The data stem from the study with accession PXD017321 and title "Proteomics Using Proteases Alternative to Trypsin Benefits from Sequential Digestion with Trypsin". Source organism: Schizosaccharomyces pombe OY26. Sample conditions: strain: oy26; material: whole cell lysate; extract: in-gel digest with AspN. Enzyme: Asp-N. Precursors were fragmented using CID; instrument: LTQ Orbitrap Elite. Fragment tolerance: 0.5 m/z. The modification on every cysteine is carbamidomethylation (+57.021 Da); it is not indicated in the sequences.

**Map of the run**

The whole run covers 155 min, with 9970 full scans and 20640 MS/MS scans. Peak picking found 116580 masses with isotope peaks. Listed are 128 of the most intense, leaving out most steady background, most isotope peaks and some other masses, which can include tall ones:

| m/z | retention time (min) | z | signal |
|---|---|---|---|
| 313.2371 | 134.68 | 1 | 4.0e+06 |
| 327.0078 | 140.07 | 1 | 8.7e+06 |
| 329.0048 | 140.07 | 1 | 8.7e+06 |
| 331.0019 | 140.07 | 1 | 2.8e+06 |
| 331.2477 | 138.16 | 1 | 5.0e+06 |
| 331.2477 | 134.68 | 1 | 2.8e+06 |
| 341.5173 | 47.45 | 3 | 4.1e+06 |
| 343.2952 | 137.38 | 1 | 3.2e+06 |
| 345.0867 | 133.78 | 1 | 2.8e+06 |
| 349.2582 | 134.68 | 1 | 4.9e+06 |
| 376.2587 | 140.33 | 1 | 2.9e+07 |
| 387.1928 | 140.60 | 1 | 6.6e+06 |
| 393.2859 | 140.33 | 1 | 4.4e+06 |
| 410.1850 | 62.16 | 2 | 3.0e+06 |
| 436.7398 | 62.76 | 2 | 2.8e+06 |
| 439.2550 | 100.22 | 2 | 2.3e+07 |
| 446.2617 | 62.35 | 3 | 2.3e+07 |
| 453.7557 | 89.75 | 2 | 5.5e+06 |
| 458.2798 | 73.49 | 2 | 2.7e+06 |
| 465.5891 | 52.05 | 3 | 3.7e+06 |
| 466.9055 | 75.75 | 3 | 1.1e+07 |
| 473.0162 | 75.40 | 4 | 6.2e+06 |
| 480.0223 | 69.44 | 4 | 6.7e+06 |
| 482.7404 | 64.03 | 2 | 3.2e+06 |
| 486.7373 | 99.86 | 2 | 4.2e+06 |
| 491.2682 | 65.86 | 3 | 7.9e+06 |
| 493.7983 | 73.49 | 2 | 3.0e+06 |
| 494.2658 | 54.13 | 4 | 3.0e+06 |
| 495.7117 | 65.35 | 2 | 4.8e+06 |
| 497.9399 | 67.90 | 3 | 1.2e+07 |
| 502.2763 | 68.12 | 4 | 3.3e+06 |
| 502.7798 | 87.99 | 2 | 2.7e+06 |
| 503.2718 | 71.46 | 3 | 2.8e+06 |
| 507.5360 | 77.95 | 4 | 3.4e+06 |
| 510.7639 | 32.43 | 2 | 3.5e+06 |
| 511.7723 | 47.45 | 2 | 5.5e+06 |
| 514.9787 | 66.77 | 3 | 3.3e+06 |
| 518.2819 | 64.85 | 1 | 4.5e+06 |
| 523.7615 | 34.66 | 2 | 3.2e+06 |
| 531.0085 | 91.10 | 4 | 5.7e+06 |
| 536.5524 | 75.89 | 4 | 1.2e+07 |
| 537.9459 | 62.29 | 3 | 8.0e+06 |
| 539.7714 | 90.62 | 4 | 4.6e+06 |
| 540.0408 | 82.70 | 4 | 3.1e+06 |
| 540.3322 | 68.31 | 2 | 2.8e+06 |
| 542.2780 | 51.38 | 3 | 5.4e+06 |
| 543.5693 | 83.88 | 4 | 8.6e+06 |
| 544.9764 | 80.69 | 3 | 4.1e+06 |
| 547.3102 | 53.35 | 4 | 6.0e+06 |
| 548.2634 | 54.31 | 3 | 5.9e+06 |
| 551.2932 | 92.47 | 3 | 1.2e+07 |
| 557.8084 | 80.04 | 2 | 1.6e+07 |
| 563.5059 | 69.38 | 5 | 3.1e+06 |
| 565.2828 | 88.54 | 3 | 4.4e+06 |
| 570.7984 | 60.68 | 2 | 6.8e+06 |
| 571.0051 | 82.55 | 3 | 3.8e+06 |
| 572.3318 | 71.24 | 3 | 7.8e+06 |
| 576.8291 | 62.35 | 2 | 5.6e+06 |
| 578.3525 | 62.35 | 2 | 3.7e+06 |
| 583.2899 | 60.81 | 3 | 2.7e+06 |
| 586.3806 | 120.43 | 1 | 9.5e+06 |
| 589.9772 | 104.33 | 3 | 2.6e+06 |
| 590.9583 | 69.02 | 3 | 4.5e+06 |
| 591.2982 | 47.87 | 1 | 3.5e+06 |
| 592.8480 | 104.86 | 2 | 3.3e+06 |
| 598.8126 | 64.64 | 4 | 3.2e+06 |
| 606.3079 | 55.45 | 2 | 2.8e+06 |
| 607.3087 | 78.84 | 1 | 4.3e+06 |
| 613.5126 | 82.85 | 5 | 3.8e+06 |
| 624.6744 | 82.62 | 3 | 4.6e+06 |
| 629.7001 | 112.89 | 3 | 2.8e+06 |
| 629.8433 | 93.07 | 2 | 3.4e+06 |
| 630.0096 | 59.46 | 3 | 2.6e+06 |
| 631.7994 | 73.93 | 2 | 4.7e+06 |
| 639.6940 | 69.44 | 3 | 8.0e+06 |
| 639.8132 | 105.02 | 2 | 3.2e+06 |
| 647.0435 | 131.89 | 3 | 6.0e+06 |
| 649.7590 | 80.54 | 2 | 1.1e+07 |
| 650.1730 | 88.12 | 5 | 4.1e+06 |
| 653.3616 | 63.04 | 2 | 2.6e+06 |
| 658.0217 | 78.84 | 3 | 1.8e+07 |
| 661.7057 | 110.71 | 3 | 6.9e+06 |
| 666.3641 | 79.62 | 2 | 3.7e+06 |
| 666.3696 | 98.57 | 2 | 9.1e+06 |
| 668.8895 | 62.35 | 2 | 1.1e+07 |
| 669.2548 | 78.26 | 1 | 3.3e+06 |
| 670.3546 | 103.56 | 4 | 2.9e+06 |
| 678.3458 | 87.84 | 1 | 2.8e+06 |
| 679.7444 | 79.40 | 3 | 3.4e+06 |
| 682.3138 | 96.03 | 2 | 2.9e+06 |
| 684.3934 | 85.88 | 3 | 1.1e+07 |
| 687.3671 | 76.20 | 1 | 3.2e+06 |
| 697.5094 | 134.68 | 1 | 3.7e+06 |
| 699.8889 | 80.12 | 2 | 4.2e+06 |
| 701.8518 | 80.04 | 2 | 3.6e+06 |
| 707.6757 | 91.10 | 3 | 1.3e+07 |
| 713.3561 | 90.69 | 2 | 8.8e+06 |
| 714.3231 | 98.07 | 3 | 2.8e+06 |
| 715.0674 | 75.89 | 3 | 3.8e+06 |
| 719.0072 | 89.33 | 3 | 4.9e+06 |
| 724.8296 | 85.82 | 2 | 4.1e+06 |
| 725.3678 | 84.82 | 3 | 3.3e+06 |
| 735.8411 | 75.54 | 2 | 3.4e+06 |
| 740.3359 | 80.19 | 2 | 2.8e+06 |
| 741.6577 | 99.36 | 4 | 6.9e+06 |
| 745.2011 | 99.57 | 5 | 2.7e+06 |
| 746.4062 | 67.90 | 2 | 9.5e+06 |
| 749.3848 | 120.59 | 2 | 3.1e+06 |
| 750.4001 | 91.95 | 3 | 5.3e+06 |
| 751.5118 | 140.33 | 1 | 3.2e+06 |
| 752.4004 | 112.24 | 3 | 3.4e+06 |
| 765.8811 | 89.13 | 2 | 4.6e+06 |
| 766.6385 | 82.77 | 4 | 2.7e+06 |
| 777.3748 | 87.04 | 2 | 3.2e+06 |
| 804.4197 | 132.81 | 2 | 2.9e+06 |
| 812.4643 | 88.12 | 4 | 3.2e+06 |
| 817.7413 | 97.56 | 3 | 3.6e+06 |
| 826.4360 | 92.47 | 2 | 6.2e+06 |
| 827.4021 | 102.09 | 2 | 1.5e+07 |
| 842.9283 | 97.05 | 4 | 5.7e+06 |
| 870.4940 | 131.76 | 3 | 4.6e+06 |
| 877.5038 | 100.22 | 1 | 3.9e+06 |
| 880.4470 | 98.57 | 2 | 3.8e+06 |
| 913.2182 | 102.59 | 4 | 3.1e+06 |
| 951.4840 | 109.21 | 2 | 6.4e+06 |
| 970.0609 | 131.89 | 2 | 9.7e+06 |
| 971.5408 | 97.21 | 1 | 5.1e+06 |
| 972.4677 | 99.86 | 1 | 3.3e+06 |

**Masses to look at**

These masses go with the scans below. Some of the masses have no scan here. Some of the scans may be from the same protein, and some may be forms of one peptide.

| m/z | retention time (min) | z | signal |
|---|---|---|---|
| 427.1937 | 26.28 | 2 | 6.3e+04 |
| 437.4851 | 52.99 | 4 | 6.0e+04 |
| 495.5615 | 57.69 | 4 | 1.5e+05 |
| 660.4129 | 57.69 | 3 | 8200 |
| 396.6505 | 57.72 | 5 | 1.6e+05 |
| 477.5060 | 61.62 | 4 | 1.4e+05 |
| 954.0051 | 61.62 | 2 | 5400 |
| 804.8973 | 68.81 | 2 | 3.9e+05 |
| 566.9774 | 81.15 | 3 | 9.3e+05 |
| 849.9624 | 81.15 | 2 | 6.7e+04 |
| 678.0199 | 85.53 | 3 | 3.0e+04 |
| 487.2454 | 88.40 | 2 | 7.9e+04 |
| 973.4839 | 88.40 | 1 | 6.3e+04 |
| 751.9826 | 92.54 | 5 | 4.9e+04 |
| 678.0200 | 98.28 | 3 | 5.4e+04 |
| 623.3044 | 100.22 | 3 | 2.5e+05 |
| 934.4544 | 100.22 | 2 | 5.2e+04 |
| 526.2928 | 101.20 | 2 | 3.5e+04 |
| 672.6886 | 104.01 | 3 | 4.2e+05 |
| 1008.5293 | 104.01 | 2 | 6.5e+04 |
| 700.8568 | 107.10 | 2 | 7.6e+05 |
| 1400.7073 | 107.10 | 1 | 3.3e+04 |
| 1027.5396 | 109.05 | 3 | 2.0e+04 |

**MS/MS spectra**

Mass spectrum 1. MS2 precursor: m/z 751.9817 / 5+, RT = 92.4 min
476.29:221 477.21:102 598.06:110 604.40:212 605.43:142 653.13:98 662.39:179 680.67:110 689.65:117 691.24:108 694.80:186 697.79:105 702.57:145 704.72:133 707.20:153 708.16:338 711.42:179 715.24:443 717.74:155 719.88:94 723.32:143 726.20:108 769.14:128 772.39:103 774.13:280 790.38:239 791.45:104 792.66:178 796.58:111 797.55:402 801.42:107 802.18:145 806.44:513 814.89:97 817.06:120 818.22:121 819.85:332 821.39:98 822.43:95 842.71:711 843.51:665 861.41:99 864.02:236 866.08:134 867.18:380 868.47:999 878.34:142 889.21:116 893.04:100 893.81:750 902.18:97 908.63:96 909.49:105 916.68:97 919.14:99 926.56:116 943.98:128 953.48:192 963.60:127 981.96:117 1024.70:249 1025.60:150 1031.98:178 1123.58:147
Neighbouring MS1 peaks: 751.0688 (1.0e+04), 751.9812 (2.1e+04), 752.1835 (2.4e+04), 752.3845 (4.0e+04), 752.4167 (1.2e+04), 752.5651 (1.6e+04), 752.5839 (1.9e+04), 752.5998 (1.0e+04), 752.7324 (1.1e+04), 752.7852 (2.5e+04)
Interpreted peaks: {"y4": 476.29, "y5 +K": 604.40, "y6 +W": 790.38, "y7 +Y": 953.48, "y8 +A": 1024.70, "y9 +V": 1123.58, "b16^2": 916.68, "y6 isotope": 791.45, "y8 isotope": 1025.60}
Matches:
#1 DATTFEYVKNRPLAPKGDDWEQAVAYWKTLRS (prob. 90%)
From: 3-isopropylmalate dehydratase (leu2, O14289)

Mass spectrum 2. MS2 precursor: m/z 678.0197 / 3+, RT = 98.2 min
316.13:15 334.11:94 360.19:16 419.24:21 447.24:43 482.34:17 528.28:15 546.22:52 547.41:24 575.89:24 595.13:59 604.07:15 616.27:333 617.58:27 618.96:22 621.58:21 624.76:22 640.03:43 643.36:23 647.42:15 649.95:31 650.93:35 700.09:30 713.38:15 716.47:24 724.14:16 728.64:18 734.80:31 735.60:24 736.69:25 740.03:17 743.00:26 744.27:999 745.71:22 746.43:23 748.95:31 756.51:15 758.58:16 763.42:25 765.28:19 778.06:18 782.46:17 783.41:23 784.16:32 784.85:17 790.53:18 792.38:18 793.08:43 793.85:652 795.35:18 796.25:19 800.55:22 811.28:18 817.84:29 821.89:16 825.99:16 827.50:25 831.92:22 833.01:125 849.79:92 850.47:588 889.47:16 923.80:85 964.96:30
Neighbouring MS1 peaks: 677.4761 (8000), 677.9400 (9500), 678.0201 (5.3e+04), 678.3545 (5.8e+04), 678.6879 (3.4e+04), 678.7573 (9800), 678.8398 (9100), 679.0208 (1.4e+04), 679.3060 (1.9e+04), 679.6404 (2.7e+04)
Interpreted peaks: {"y15^2": 744.27, "y16^2 +V": 793.85, "y17^2 +I": 850.47, "y18^2 +M(+15.99)": 923.80, "y18^3": 616.27, "b3 +DAM(+15.99)": 334.11, "b4 +I": 447.24, "b5 +V": 546.22, "b6 +P": 643.36, "b5 isotope": 547.41}
Matches:
#1 DAM(+15.99)IVPGSGLVKKMAEAEGL (prob. 90%)
From: 3-isopropylmalate dehydratase (leu2, O14289)

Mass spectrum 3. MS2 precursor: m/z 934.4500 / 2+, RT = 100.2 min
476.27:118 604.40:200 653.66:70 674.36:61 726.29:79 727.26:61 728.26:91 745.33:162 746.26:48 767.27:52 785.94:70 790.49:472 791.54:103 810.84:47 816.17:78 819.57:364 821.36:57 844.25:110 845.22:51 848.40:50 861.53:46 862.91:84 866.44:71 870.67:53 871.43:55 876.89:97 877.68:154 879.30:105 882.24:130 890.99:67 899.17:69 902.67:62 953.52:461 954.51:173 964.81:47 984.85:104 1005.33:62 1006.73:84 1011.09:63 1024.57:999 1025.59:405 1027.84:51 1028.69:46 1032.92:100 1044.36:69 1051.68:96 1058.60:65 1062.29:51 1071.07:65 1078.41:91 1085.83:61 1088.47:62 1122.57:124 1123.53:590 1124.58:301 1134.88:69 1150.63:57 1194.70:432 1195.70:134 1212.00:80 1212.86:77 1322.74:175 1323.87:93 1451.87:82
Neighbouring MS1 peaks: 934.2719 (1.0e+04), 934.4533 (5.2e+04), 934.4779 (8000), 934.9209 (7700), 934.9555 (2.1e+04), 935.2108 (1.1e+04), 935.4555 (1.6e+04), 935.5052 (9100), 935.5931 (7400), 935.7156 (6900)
Compared with scan 1, the neutral mass is about 1887.99 Da lighter. Shared peaks include scan 1's y4, y5, y6, y7, y8 and y9.
Interpreted peaks: {"y4": 476.27, "y5 +K": 604.40, "y6 +W": 790.49, "y7 +Y": 953.52, "y8 +A": 1024.57, "y9 +V": 1123.53, "y10 +A": 1194.70, "y11 +Q": 1322.74, "y12 +E": 1451.87, "y13^2 +W": 819.57, "y14^2 +D": 876.89, "b5": 674.36, "b6 +A": 745.33, "b7 +V": 844.25, "b9 +AY": 1078.41, "b14^2": 882.24, "b6-17": 728.26, "b6 isotope": 746.26, "y6 isotope": 791.54, "b7 isotope": 845.22, "y7 isotope": 954.51, "y8 isotope": 1025.59, "y9 isotope": 1124.58, "y10 isotope": 1195.70, "y11 isotope": 1323.87}
Matches:
#1 DDWEQAVAYWKTLRS (prob. 99%)
From: 3-isopropylmalate dehydratase (leu2, O14289)

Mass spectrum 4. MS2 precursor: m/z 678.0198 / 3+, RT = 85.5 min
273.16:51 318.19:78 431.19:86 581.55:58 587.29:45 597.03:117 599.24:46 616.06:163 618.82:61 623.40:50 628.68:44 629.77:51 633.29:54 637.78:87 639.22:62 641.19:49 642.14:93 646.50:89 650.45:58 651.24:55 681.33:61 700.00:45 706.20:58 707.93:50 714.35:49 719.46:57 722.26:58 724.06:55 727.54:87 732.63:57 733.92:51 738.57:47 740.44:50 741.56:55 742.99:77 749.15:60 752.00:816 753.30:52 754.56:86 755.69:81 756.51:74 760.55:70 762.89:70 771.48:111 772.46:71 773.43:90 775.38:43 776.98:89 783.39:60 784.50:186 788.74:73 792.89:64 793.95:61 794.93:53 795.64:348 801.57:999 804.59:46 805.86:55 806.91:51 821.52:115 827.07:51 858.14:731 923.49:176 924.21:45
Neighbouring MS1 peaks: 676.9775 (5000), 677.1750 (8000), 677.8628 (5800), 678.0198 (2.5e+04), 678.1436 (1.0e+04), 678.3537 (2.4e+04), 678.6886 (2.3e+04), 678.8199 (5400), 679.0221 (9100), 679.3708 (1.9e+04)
Interpreted peaks: {"y15^2": 752.00, "y16^2 +V": 801.57, "b4": 431.19, "b8": 771.48, "y17^2 or b17^2": 858.14, "y18^2 or b10-18": 923.49, "b8 isotope": 772.46}
Matches:
#1 DAMIVPGSGLVKKM(+15.99)AEAEGL (prob. 90%)
From: 3-isopropylmalate dehydratase (leu2, O14289)

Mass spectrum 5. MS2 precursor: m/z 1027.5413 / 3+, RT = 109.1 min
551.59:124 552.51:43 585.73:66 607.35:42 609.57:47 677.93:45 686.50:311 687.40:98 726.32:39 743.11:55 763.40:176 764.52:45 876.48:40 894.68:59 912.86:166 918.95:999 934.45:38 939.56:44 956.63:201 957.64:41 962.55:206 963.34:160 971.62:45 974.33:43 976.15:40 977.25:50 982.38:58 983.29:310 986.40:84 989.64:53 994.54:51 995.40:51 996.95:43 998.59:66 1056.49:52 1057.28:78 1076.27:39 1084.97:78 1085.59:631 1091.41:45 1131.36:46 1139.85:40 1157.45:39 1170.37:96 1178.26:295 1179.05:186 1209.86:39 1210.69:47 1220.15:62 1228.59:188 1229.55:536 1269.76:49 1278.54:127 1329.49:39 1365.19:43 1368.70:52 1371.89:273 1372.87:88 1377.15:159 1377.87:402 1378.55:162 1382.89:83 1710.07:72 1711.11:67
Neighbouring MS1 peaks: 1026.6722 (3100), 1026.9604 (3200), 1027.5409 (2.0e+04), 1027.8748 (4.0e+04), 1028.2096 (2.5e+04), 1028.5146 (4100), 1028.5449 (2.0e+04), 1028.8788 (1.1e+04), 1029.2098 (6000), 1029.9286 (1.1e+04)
Interpreted peaks: {"y5": 551.59, "y7 +PD": 763.40, "y8 +I": 876.48, "y13": 1371.89, "y13^2": 686.50, "y14^2 +I": 743.11, "y18^2": 962.55, "y22^2": 1178.26, "y23^2 +T": 1228.59, "y24^2 +V": 1278.54, "y26^2 +PT": 1377.15, "y26^3": 918.95, "y27^3 +L": 956.63, "b13": 1382.89, "b16 +DVI": 1710.07, "b8-18": 894.68, "b11-18": 1139.85, "b8 or y26-18^3": 912.86, "y5 isotope": 552.51, "y7 isotope": 764.52, "y13 isotope": 1372.87, "b16 isotope": 1711.11}
Matches:
#1 DVLPTVTWGTSPQDVIPINGNIPDPAHVK (prob. 90%)
From: 3-isopropylmalate dehydratase (leu2, O14289)

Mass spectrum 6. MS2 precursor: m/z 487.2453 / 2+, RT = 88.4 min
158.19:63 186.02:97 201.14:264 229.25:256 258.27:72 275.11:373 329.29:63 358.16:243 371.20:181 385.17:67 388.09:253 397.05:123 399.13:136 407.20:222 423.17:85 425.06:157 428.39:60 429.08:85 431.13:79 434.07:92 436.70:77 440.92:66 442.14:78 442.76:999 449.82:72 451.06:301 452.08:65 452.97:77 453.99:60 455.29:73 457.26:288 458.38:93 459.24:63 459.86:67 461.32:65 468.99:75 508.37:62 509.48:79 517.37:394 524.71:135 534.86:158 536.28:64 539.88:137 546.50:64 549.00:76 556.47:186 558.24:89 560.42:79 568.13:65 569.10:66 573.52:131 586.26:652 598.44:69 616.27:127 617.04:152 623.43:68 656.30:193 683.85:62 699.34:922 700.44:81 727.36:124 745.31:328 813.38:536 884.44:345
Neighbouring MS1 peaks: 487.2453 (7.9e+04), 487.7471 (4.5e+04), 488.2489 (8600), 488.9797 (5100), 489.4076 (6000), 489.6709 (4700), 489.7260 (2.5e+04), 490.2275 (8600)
Interpreted peaks: {"y3 +NAA": 275.11, "y4 +I": 388.09, "y5 +E": 517.37, "y6 +V": 616.27, "y7 +E": 745.31, "b2 +DI": 229.25, "b3 +E": 358.16, "b4 +V": 457.26, "b5 +E": 586.26, "b6 +I": 699.34, "b7 +N": 813.38, "b8 +A": 884.44, "y4-17": 371.20, "y7-18": 727.36, "a2": 201.14, "a5": 558.24, "b4 isotope": 458.38, "b6 isotope": 700.44}
Matches:
#1 DIEVEINAA (prob. 99%)
From: 3-isopropylmalate dehydratase (leu2, O14289)

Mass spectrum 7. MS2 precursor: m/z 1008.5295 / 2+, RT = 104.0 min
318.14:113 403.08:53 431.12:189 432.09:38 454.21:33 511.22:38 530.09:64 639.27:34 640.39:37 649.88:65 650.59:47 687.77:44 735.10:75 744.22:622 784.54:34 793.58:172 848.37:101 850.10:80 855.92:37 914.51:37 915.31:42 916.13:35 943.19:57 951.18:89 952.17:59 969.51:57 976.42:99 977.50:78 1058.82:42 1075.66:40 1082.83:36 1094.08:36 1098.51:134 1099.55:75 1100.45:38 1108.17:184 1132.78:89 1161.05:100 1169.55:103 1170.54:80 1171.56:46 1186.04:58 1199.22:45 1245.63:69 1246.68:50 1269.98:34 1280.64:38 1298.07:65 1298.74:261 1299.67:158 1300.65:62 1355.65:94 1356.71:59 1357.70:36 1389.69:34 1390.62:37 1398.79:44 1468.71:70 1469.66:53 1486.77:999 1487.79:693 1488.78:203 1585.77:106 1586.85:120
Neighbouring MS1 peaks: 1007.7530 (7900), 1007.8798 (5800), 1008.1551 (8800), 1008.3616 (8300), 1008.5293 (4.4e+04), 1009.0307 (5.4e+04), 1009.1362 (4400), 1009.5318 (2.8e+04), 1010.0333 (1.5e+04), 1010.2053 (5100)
Compared with scan 2, this peptide measures about 15.99 Da lighter. Recurring here: that scan's y15^2 and y16^2. Shifted by that mass: that scan's b4 to 431.12, b5 to 530.09.
Interpreted peaks: {"y8": 848.37, "y9 +K": 976.42, "y10 +V": 1075.66, "y12 +GL": 1245.63, "y14 +GS": 1389.69, "y15 +P": 1486.77, "y15^2": 744.22, "y16 +V": 1585.77, "y16^2": 793.58, "y19^2 +AMI": 951.18, "b4": 431.12, "b5 +V": 530.09, "y15-18": 1468.71, "a4": 403.08, "y3 or b3": 318.14, "y17^2 or b17^2": 850.10, "b4 isotope": 432.09, "y9 isotope": 977.50, "y12 isotope": 1246.68, "y15 isotope": 1487.79, "y16 isotope": 1586.85}
Matches:
#1 DAMIVPGSGLVKKMAEAEGL (prob. 99%)
From: 3-isopropylmalate dehydratase (leu2, O14289)

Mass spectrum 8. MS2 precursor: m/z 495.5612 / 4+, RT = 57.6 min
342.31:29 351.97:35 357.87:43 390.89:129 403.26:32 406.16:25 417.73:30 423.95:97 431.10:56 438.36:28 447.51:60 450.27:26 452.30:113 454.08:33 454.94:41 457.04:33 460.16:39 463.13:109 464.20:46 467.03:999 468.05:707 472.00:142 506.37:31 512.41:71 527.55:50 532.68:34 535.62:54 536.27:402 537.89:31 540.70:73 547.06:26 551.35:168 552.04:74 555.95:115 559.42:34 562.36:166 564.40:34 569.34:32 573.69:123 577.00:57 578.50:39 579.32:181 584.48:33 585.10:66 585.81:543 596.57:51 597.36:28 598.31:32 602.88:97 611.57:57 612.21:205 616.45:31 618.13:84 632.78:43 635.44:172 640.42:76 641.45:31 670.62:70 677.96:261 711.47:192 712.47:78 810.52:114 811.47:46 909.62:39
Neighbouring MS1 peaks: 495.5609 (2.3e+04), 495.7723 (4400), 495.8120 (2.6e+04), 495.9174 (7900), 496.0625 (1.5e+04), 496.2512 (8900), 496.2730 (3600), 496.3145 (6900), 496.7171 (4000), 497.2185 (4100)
Interpreted peaks: {"y9^2": 472.00, "y10^2 +K": 536.27, "y11^2 +V": 585.81, "y11^3": 390.89, "y12^3 +V": 423.95, "b5": 569.34, "b6 +A": 640.42, "b7 +A": 711.47, "b9 +VV": 909.62, "b5-18": 551.35, "b8 or b16^2": 810.52, "b6 isotope": 641.45}
Matches:
#1 DLRLAAAVVKGRKVAANVK (prob. 99%)
From: 3-isopropylmalate dehydratase (leu2, O14289)

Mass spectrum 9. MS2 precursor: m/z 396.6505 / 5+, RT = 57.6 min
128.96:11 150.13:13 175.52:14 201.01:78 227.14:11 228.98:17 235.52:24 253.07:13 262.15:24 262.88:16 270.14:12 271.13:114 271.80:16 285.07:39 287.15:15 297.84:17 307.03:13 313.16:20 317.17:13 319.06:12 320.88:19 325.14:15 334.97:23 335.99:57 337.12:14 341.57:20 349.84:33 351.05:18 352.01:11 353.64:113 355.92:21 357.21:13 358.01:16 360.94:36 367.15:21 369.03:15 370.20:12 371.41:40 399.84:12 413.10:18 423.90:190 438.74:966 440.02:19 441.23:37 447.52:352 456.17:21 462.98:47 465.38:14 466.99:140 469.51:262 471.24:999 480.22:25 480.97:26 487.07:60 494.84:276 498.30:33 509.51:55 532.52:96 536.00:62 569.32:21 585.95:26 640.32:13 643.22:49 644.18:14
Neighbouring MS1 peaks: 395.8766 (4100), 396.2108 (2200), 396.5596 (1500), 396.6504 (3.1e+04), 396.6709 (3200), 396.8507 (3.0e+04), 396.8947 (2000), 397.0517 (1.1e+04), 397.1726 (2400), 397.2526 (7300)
Same neutral mass as scan 8, at another charge and at about the same time. The peaks in common include that scan's b5, y10^2 and y12^3.
Interpreted peaks: {"y10^2": 536.00, "y12^3 +VV": 423.90, "y13^3 +A": 447.52, "y14^3 +A": 471.24, "y15^3 +A": 494.84, "y16^3 +L": 532.52, "b4": 498.30, "b5 +A": 569.32, "b3-18": 367.15, "b4-18": 480.22}
Matches:
#1 DLRLAAAVVKGRKVAANVK (prob. 90%)
From: 3-isopropylmalate dehydratase (leu2, O14289)

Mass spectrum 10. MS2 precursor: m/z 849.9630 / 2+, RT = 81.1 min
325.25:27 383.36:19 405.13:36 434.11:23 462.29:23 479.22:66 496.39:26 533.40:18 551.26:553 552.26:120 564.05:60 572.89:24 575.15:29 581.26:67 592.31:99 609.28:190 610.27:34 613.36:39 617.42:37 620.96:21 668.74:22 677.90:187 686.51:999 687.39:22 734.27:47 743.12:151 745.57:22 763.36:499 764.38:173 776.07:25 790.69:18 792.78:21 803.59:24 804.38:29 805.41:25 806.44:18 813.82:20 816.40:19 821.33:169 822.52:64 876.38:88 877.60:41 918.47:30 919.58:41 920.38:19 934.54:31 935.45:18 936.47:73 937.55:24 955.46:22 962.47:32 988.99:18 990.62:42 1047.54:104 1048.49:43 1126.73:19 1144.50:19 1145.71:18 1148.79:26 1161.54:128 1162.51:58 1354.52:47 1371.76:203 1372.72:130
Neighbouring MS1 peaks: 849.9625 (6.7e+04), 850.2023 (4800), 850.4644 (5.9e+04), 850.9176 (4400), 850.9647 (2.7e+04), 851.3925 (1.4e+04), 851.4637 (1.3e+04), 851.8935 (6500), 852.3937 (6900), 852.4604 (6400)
Relative to scan 5, the neutral mass is about 1381.69 Da lighter. The peaks in common include scan 5's y5, y7, y8, y13, y13^2 and y14^2.
Interpreted peaks: {"y5": 551.26, "y7 +PD": 763.36, "y8 +I": 876.38, "y9 +N": 990.62, "y10 +G": 1047.54, "y11 +N": 1161.54, "y11^2": 581.26, "y13 +PI": 1371.76, "y13^2": 686.51, "y14^2 +I": 743.12, "b9": 936.47, "y11-17": 1144.50, "b9-18": 918.47, "b9-17": 919.58, "y5 isotope": 552.26, "y7 isotope": 764.38, "b9-17 isotope": 920.38, "b9 isotope": 937.55, "y10 isotope": 1048.49, "y11 isotope": 1162.51, "y13 isotope": 1372.72}
Matches:
#1 DVIPINGNIPDPAHVK (prob. 99%)
From: 3-isopropylmalate dehydratase (leu2, O14289)

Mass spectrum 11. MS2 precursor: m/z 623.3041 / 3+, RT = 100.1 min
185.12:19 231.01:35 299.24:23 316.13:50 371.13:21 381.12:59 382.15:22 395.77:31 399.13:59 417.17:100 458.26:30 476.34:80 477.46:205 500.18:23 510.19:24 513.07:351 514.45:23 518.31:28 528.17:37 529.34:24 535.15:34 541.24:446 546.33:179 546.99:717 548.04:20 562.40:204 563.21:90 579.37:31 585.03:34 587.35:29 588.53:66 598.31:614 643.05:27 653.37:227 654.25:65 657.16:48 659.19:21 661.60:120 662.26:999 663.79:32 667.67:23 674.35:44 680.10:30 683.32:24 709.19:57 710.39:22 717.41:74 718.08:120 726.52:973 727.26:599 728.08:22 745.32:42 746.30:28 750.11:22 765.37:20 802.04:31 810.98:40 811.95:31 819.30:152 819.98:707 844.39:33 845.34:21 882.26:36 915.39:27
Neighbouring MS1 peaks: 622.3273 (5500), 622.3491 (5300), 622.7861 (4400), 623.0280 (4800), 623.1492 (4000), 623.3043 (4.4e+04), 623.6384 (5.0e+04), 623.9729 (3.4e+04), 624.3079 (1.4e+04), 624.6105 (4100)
Same neutral mass as scan 3, in a different charge state and at about the same time. The peaks in common include that scan's b5, b6, b7, y4 and y13^2.
Interpreted peaks: {"y4": 476.34, "y7^2 +YWK": 477.46, "y8^2 +A": 513.07, "y9^2 +V": 562.40, "y10^2 +A": 598.31, "y11^2 +Q": 662.26, "y12^2 +E": 726.52, "y13^2 +W": 819.30, "y13^3": 546.99, "b2 +DD": 231.01, "b3 +W": 417.17, "b4 +E": 546.33, "b5 +Q": 674.35, "b6 +A": 745.32, "b7 +V": 844.39, "b8 +A": 915.39, "b4-18": 528.17, "b6-18": 727.26, "b6-18 isotope": 728.08, "b7 isotope": 845.34}
Matches:
#1 DDWEQAVAYWKTLRS (prob. 99%)
From: 3-isopropylmalate dehydratase (leu2, O14289)

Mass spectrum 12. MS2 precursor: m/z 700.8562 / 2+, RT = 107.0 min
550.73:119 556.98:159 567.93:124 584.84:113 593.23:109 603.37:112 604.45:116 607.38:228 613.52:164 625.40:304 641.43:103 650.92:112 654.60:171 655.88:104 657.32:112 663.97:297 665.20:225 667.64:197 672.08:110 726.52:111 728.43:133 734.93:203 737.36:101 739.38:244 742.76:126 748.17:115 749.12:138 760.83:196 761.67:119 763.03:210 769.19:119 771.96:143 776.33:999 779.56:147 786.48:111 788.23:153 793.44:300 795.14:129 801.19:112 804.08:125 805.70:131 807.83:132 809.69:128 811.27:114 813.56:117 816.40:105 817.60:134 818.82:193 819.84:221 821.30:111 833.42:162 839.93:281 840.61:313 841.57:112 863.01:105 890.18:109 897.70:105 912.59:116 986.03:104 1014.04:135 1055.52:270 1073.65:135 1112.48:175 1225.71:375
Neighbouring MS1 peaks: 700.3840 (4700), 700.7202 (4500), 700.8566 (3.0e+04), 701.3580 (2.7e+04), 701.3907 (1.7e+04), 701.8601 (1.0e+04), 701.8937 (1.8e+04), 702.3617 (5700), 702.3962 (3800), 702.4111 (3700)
Interpreted peaks: {"y7": 776.33, "y10 +PTV": 1073.65, "b6": 625.40, "b7 +T": 726.52, "b8 +W": 912.59, "b6-18": 607.38}
Matches:
#1 DVLPTVTWGTSPQ (prob. 90%)
From: 3-isopropylmalate dehydratase (leu2, O14289)

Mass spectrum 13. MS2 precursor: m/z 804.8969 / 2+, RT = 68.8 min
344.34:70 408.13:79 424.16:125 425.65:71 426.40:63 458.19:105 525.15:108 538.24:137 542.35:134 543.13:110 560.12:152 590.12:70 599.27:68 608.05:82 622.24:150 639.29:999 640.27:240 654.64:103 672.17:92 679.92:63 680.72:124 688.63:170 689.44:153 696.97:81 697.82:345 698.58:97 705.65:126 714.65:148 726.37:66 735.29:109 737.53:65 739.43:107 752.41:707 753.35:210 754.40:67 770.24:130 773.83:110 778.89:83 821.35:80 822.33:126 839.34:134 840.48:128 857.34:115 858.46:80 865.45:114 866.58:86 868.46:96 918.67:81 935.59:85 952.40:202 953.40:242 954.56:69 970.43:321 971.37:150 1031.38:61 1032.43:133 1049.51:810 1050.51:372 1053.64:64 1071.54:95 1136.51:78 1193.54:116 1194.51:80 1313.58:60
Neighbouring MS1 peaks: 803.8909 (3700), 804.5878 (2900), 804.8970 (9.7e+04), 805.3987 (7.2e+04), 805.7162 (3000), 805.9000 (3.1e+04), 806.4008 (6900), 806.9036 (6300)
Interpreted peaks: {"y3 +KNY": 424.16, "y4 +N": 538.24, "y5 +T": 639.29, "y6 +I": 752.41, "y7 +I": 865.45, "y9 +PS": 1049.51, "y9^2": 525.15, "y10 +S": 1136.51, "y11 +G": 1193.54, "y13^2 +SN": 697.82, "b6": 560.12, "b9 +PSI": 857.34, "b10 +I": 970.43, "b11 +T": 1071.54, "b13 +NK": 1313.58, "y5-17": 622.24, "y6-17": 735.29, "y9-18": 1031.38, "b8-18": 726.37, "b9-18": 839.34, "b10-17": 953.40, "y8 or b10-18": 952.40, "y5 isotope": 640.27, "y6 isotope": 753.35, "b9 isotope": 858.46, "b10-17 isotope": 954.56, "b10 isotope": 971.37, "y9 isotope": 1050.51, "y11 isotope": 1194.51}
Matches:
#1 DVSNGSPSIITNKNY (prob. 99%)
From: 3-isopropylmalate dehydratase (leu2, O14289)

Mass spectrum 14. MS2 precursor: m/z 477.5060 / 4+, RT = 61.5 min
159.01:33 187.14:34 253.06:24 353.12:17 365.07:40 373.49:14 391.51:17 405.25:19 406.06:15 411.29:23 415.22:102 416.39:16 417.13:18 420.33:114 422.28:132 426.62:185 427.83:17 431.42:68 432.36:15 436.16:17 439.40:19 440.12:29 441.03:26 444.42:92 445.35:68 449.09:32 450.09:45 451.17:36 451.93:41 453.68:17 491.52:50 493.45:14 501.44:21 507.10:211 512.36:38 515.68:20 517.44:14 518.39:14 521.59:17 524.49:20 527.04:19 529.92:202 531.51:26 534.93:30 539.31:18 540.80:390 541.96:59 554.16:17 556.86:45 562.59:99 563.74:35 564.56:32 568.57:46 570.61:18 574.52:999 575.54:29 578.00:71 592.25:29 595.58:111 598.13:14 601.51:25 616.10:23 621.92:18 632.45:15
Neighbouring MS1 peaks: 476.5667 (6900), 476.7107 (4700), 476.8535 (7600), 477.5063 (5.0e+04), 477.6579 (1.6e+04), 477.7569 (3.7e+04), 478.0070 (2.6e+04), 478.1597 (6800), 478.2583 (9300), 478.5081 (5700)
Interpreted peaks: {"y8^2": 426.62, "y15^3": 574.52, "y10^2 or y14^3": 540.80}
Matches:
#1 DATTFEYVKNRPLAPKG (prob. 98%)
From: 3-isopropylmalate dehydratase (leu2, O14289)

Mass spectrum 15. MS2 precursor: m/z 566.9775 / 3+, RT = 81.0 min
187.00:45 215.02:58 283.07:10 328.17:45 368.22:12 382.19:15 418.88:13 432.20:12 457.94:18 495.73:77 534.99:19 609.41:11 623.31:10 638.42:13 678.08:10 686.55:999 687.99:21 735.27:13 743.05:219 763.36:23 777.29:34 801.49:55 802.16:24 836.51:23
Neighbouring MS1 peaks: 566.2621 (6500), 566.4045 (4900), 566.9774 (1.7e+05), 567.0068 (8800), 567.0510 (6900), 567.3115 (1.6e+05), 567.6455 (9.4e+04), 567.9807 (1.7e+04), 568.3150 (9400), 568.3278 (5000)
The same neutral mass as scan 10, in a different charge state and at about the same time. The peaks in common include that scan's y7, y13^2 and y14^2.
Interpreted peaks: {"y7": 763.36, "y13^2": 686.55, "y14^2 +I": 743.05, "b2 +DV": 215.02, "b3 +I": 328.17, "b15^2": 777.29, "a2": 187.00}
Matches:
#1 DVIPINGNIPDPAHVK (prob. 90%)
From: 3-isopropylmalate dehydratase (leu2, O14289)

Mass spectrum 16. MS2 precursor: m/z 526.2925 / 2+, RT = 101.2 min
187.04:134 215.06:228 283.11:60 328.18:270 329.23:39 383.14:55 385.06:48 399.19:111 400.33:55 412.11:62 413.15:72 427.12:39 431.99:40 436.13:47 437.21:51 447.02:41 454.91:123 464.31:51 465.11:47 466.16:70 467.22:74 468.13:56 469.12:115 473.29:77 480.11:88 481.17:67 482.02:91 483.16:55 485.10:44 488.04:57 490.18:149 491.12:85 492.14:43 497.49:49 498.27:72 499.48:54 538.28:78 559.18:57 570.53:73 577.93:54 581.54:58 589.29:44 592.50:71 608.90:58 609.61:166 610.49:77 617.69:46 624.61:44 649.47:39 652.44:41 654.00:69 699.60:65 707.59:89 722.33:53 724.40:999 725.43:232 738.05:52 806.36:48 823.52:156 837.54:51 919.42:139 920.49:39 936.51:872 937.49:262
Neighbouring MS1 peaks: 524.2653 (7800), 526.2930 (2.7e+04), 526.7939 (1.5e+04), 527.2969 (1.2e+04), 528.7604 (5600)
Interpreted peaks: {"y7": 724.40, "y8 +I": 837.54, "y9 +V": 936.51, "b2 +DV": 215.06, "b3 +I": 328.18, "b5 +PI": 538.28, "b6 +N": 652.44, "b8 +GN": 823.52, "y4-17": 383.14, "b8-17": 806.36, "a2": 187.04, "b9-17 or y9-17": 919.42, "y7 isotope": 725.43, "y9 isotope": 937.49}
Matches:
#1 DVIPINGNIP (prob. 85%)
#2 VDIPINGNIP (prob. 10%)
From: 3-isopropylmalate dehydratase (leu2, O14289)

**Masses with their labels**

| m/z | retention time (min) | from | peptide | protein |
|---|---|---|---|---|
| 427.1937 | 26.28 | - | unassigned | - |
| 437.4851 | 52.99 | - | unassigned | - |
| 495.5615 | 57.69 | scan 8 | DLRLAAAVVKGRKVAANVK | leu2 |
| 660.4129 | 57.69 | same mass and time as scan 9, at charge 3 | DLRLAAAVVKGRKVAANVK | leu2 |
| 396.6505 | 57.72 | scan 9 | DLRLAAAVVKGRKVAANVK | leu2 |
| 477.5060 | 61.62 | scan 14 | DATTFEYVKNRPLAPKG | leu2 |
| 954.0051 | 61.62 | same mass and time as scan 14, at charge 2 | DATTFEYVKNRPLAPKG | leu2 |
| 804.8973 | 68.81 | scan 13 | DVSNGSPSIITNKNY | leu2 |
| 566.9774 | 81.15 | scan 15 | DVIPINGNIPDPAHVK | leu2 |
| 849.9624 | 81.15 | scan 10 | DVIPINGNIPDPAHVK | leu2 |
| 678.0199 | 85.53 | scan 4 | DAMIVPGSGLVKKM(+15.99)AEAEGL | leu2 |
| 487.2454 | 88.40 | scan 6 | DIEVEINAA | leu2 |
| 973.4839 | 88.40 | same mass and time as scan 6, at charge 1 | DIEVEINAA | leu2 |
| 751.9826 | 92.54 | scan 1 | DATTFEYVKNRPLAPKGDDWEQAVAYWKTLRS | leu2 |
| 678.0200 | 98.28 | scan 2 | DAM(+15.99)IVPGSGLVKKMAEAEGL | leu2 |
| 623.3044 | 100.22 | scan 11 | DDWEQAVAYWKTLRS | leu2 |
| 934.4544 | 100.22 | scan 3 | DDWEQAVAYWKTLRS | leu2 |
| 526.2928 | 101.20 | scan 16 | DVIPINGNIP | leu2 |
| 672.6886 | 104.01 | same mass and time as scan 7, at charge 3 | DAMIVPGSGLVKKMAEAEGL | leu2 |
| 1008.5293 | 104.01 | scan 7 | DAMIVPGSGLVKKMAEAEGL | leu2 |
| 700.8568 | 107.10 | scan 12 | DVLPTVTWGTSPQ | leu2 |
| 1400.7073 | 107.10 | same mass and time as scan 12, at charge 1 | DVLPTVTWGTSPQ | leu2 |
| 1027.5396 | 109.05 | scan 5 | DVLPTVTWGTSPQDVIPINGNIPDPAHVK | leu2 |

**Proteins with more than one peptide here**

- Scans 1, 2, 3, 4, 5, 6, 7, 8, 9, 10, 11, 12, 13, 14, 15 and 16: 11 peptides of 3-isopropylmalate dehydratase (leu2, O14289). These scans cover residues 248-279, 286-323, 366-404 and 481-495 of its 758 residues.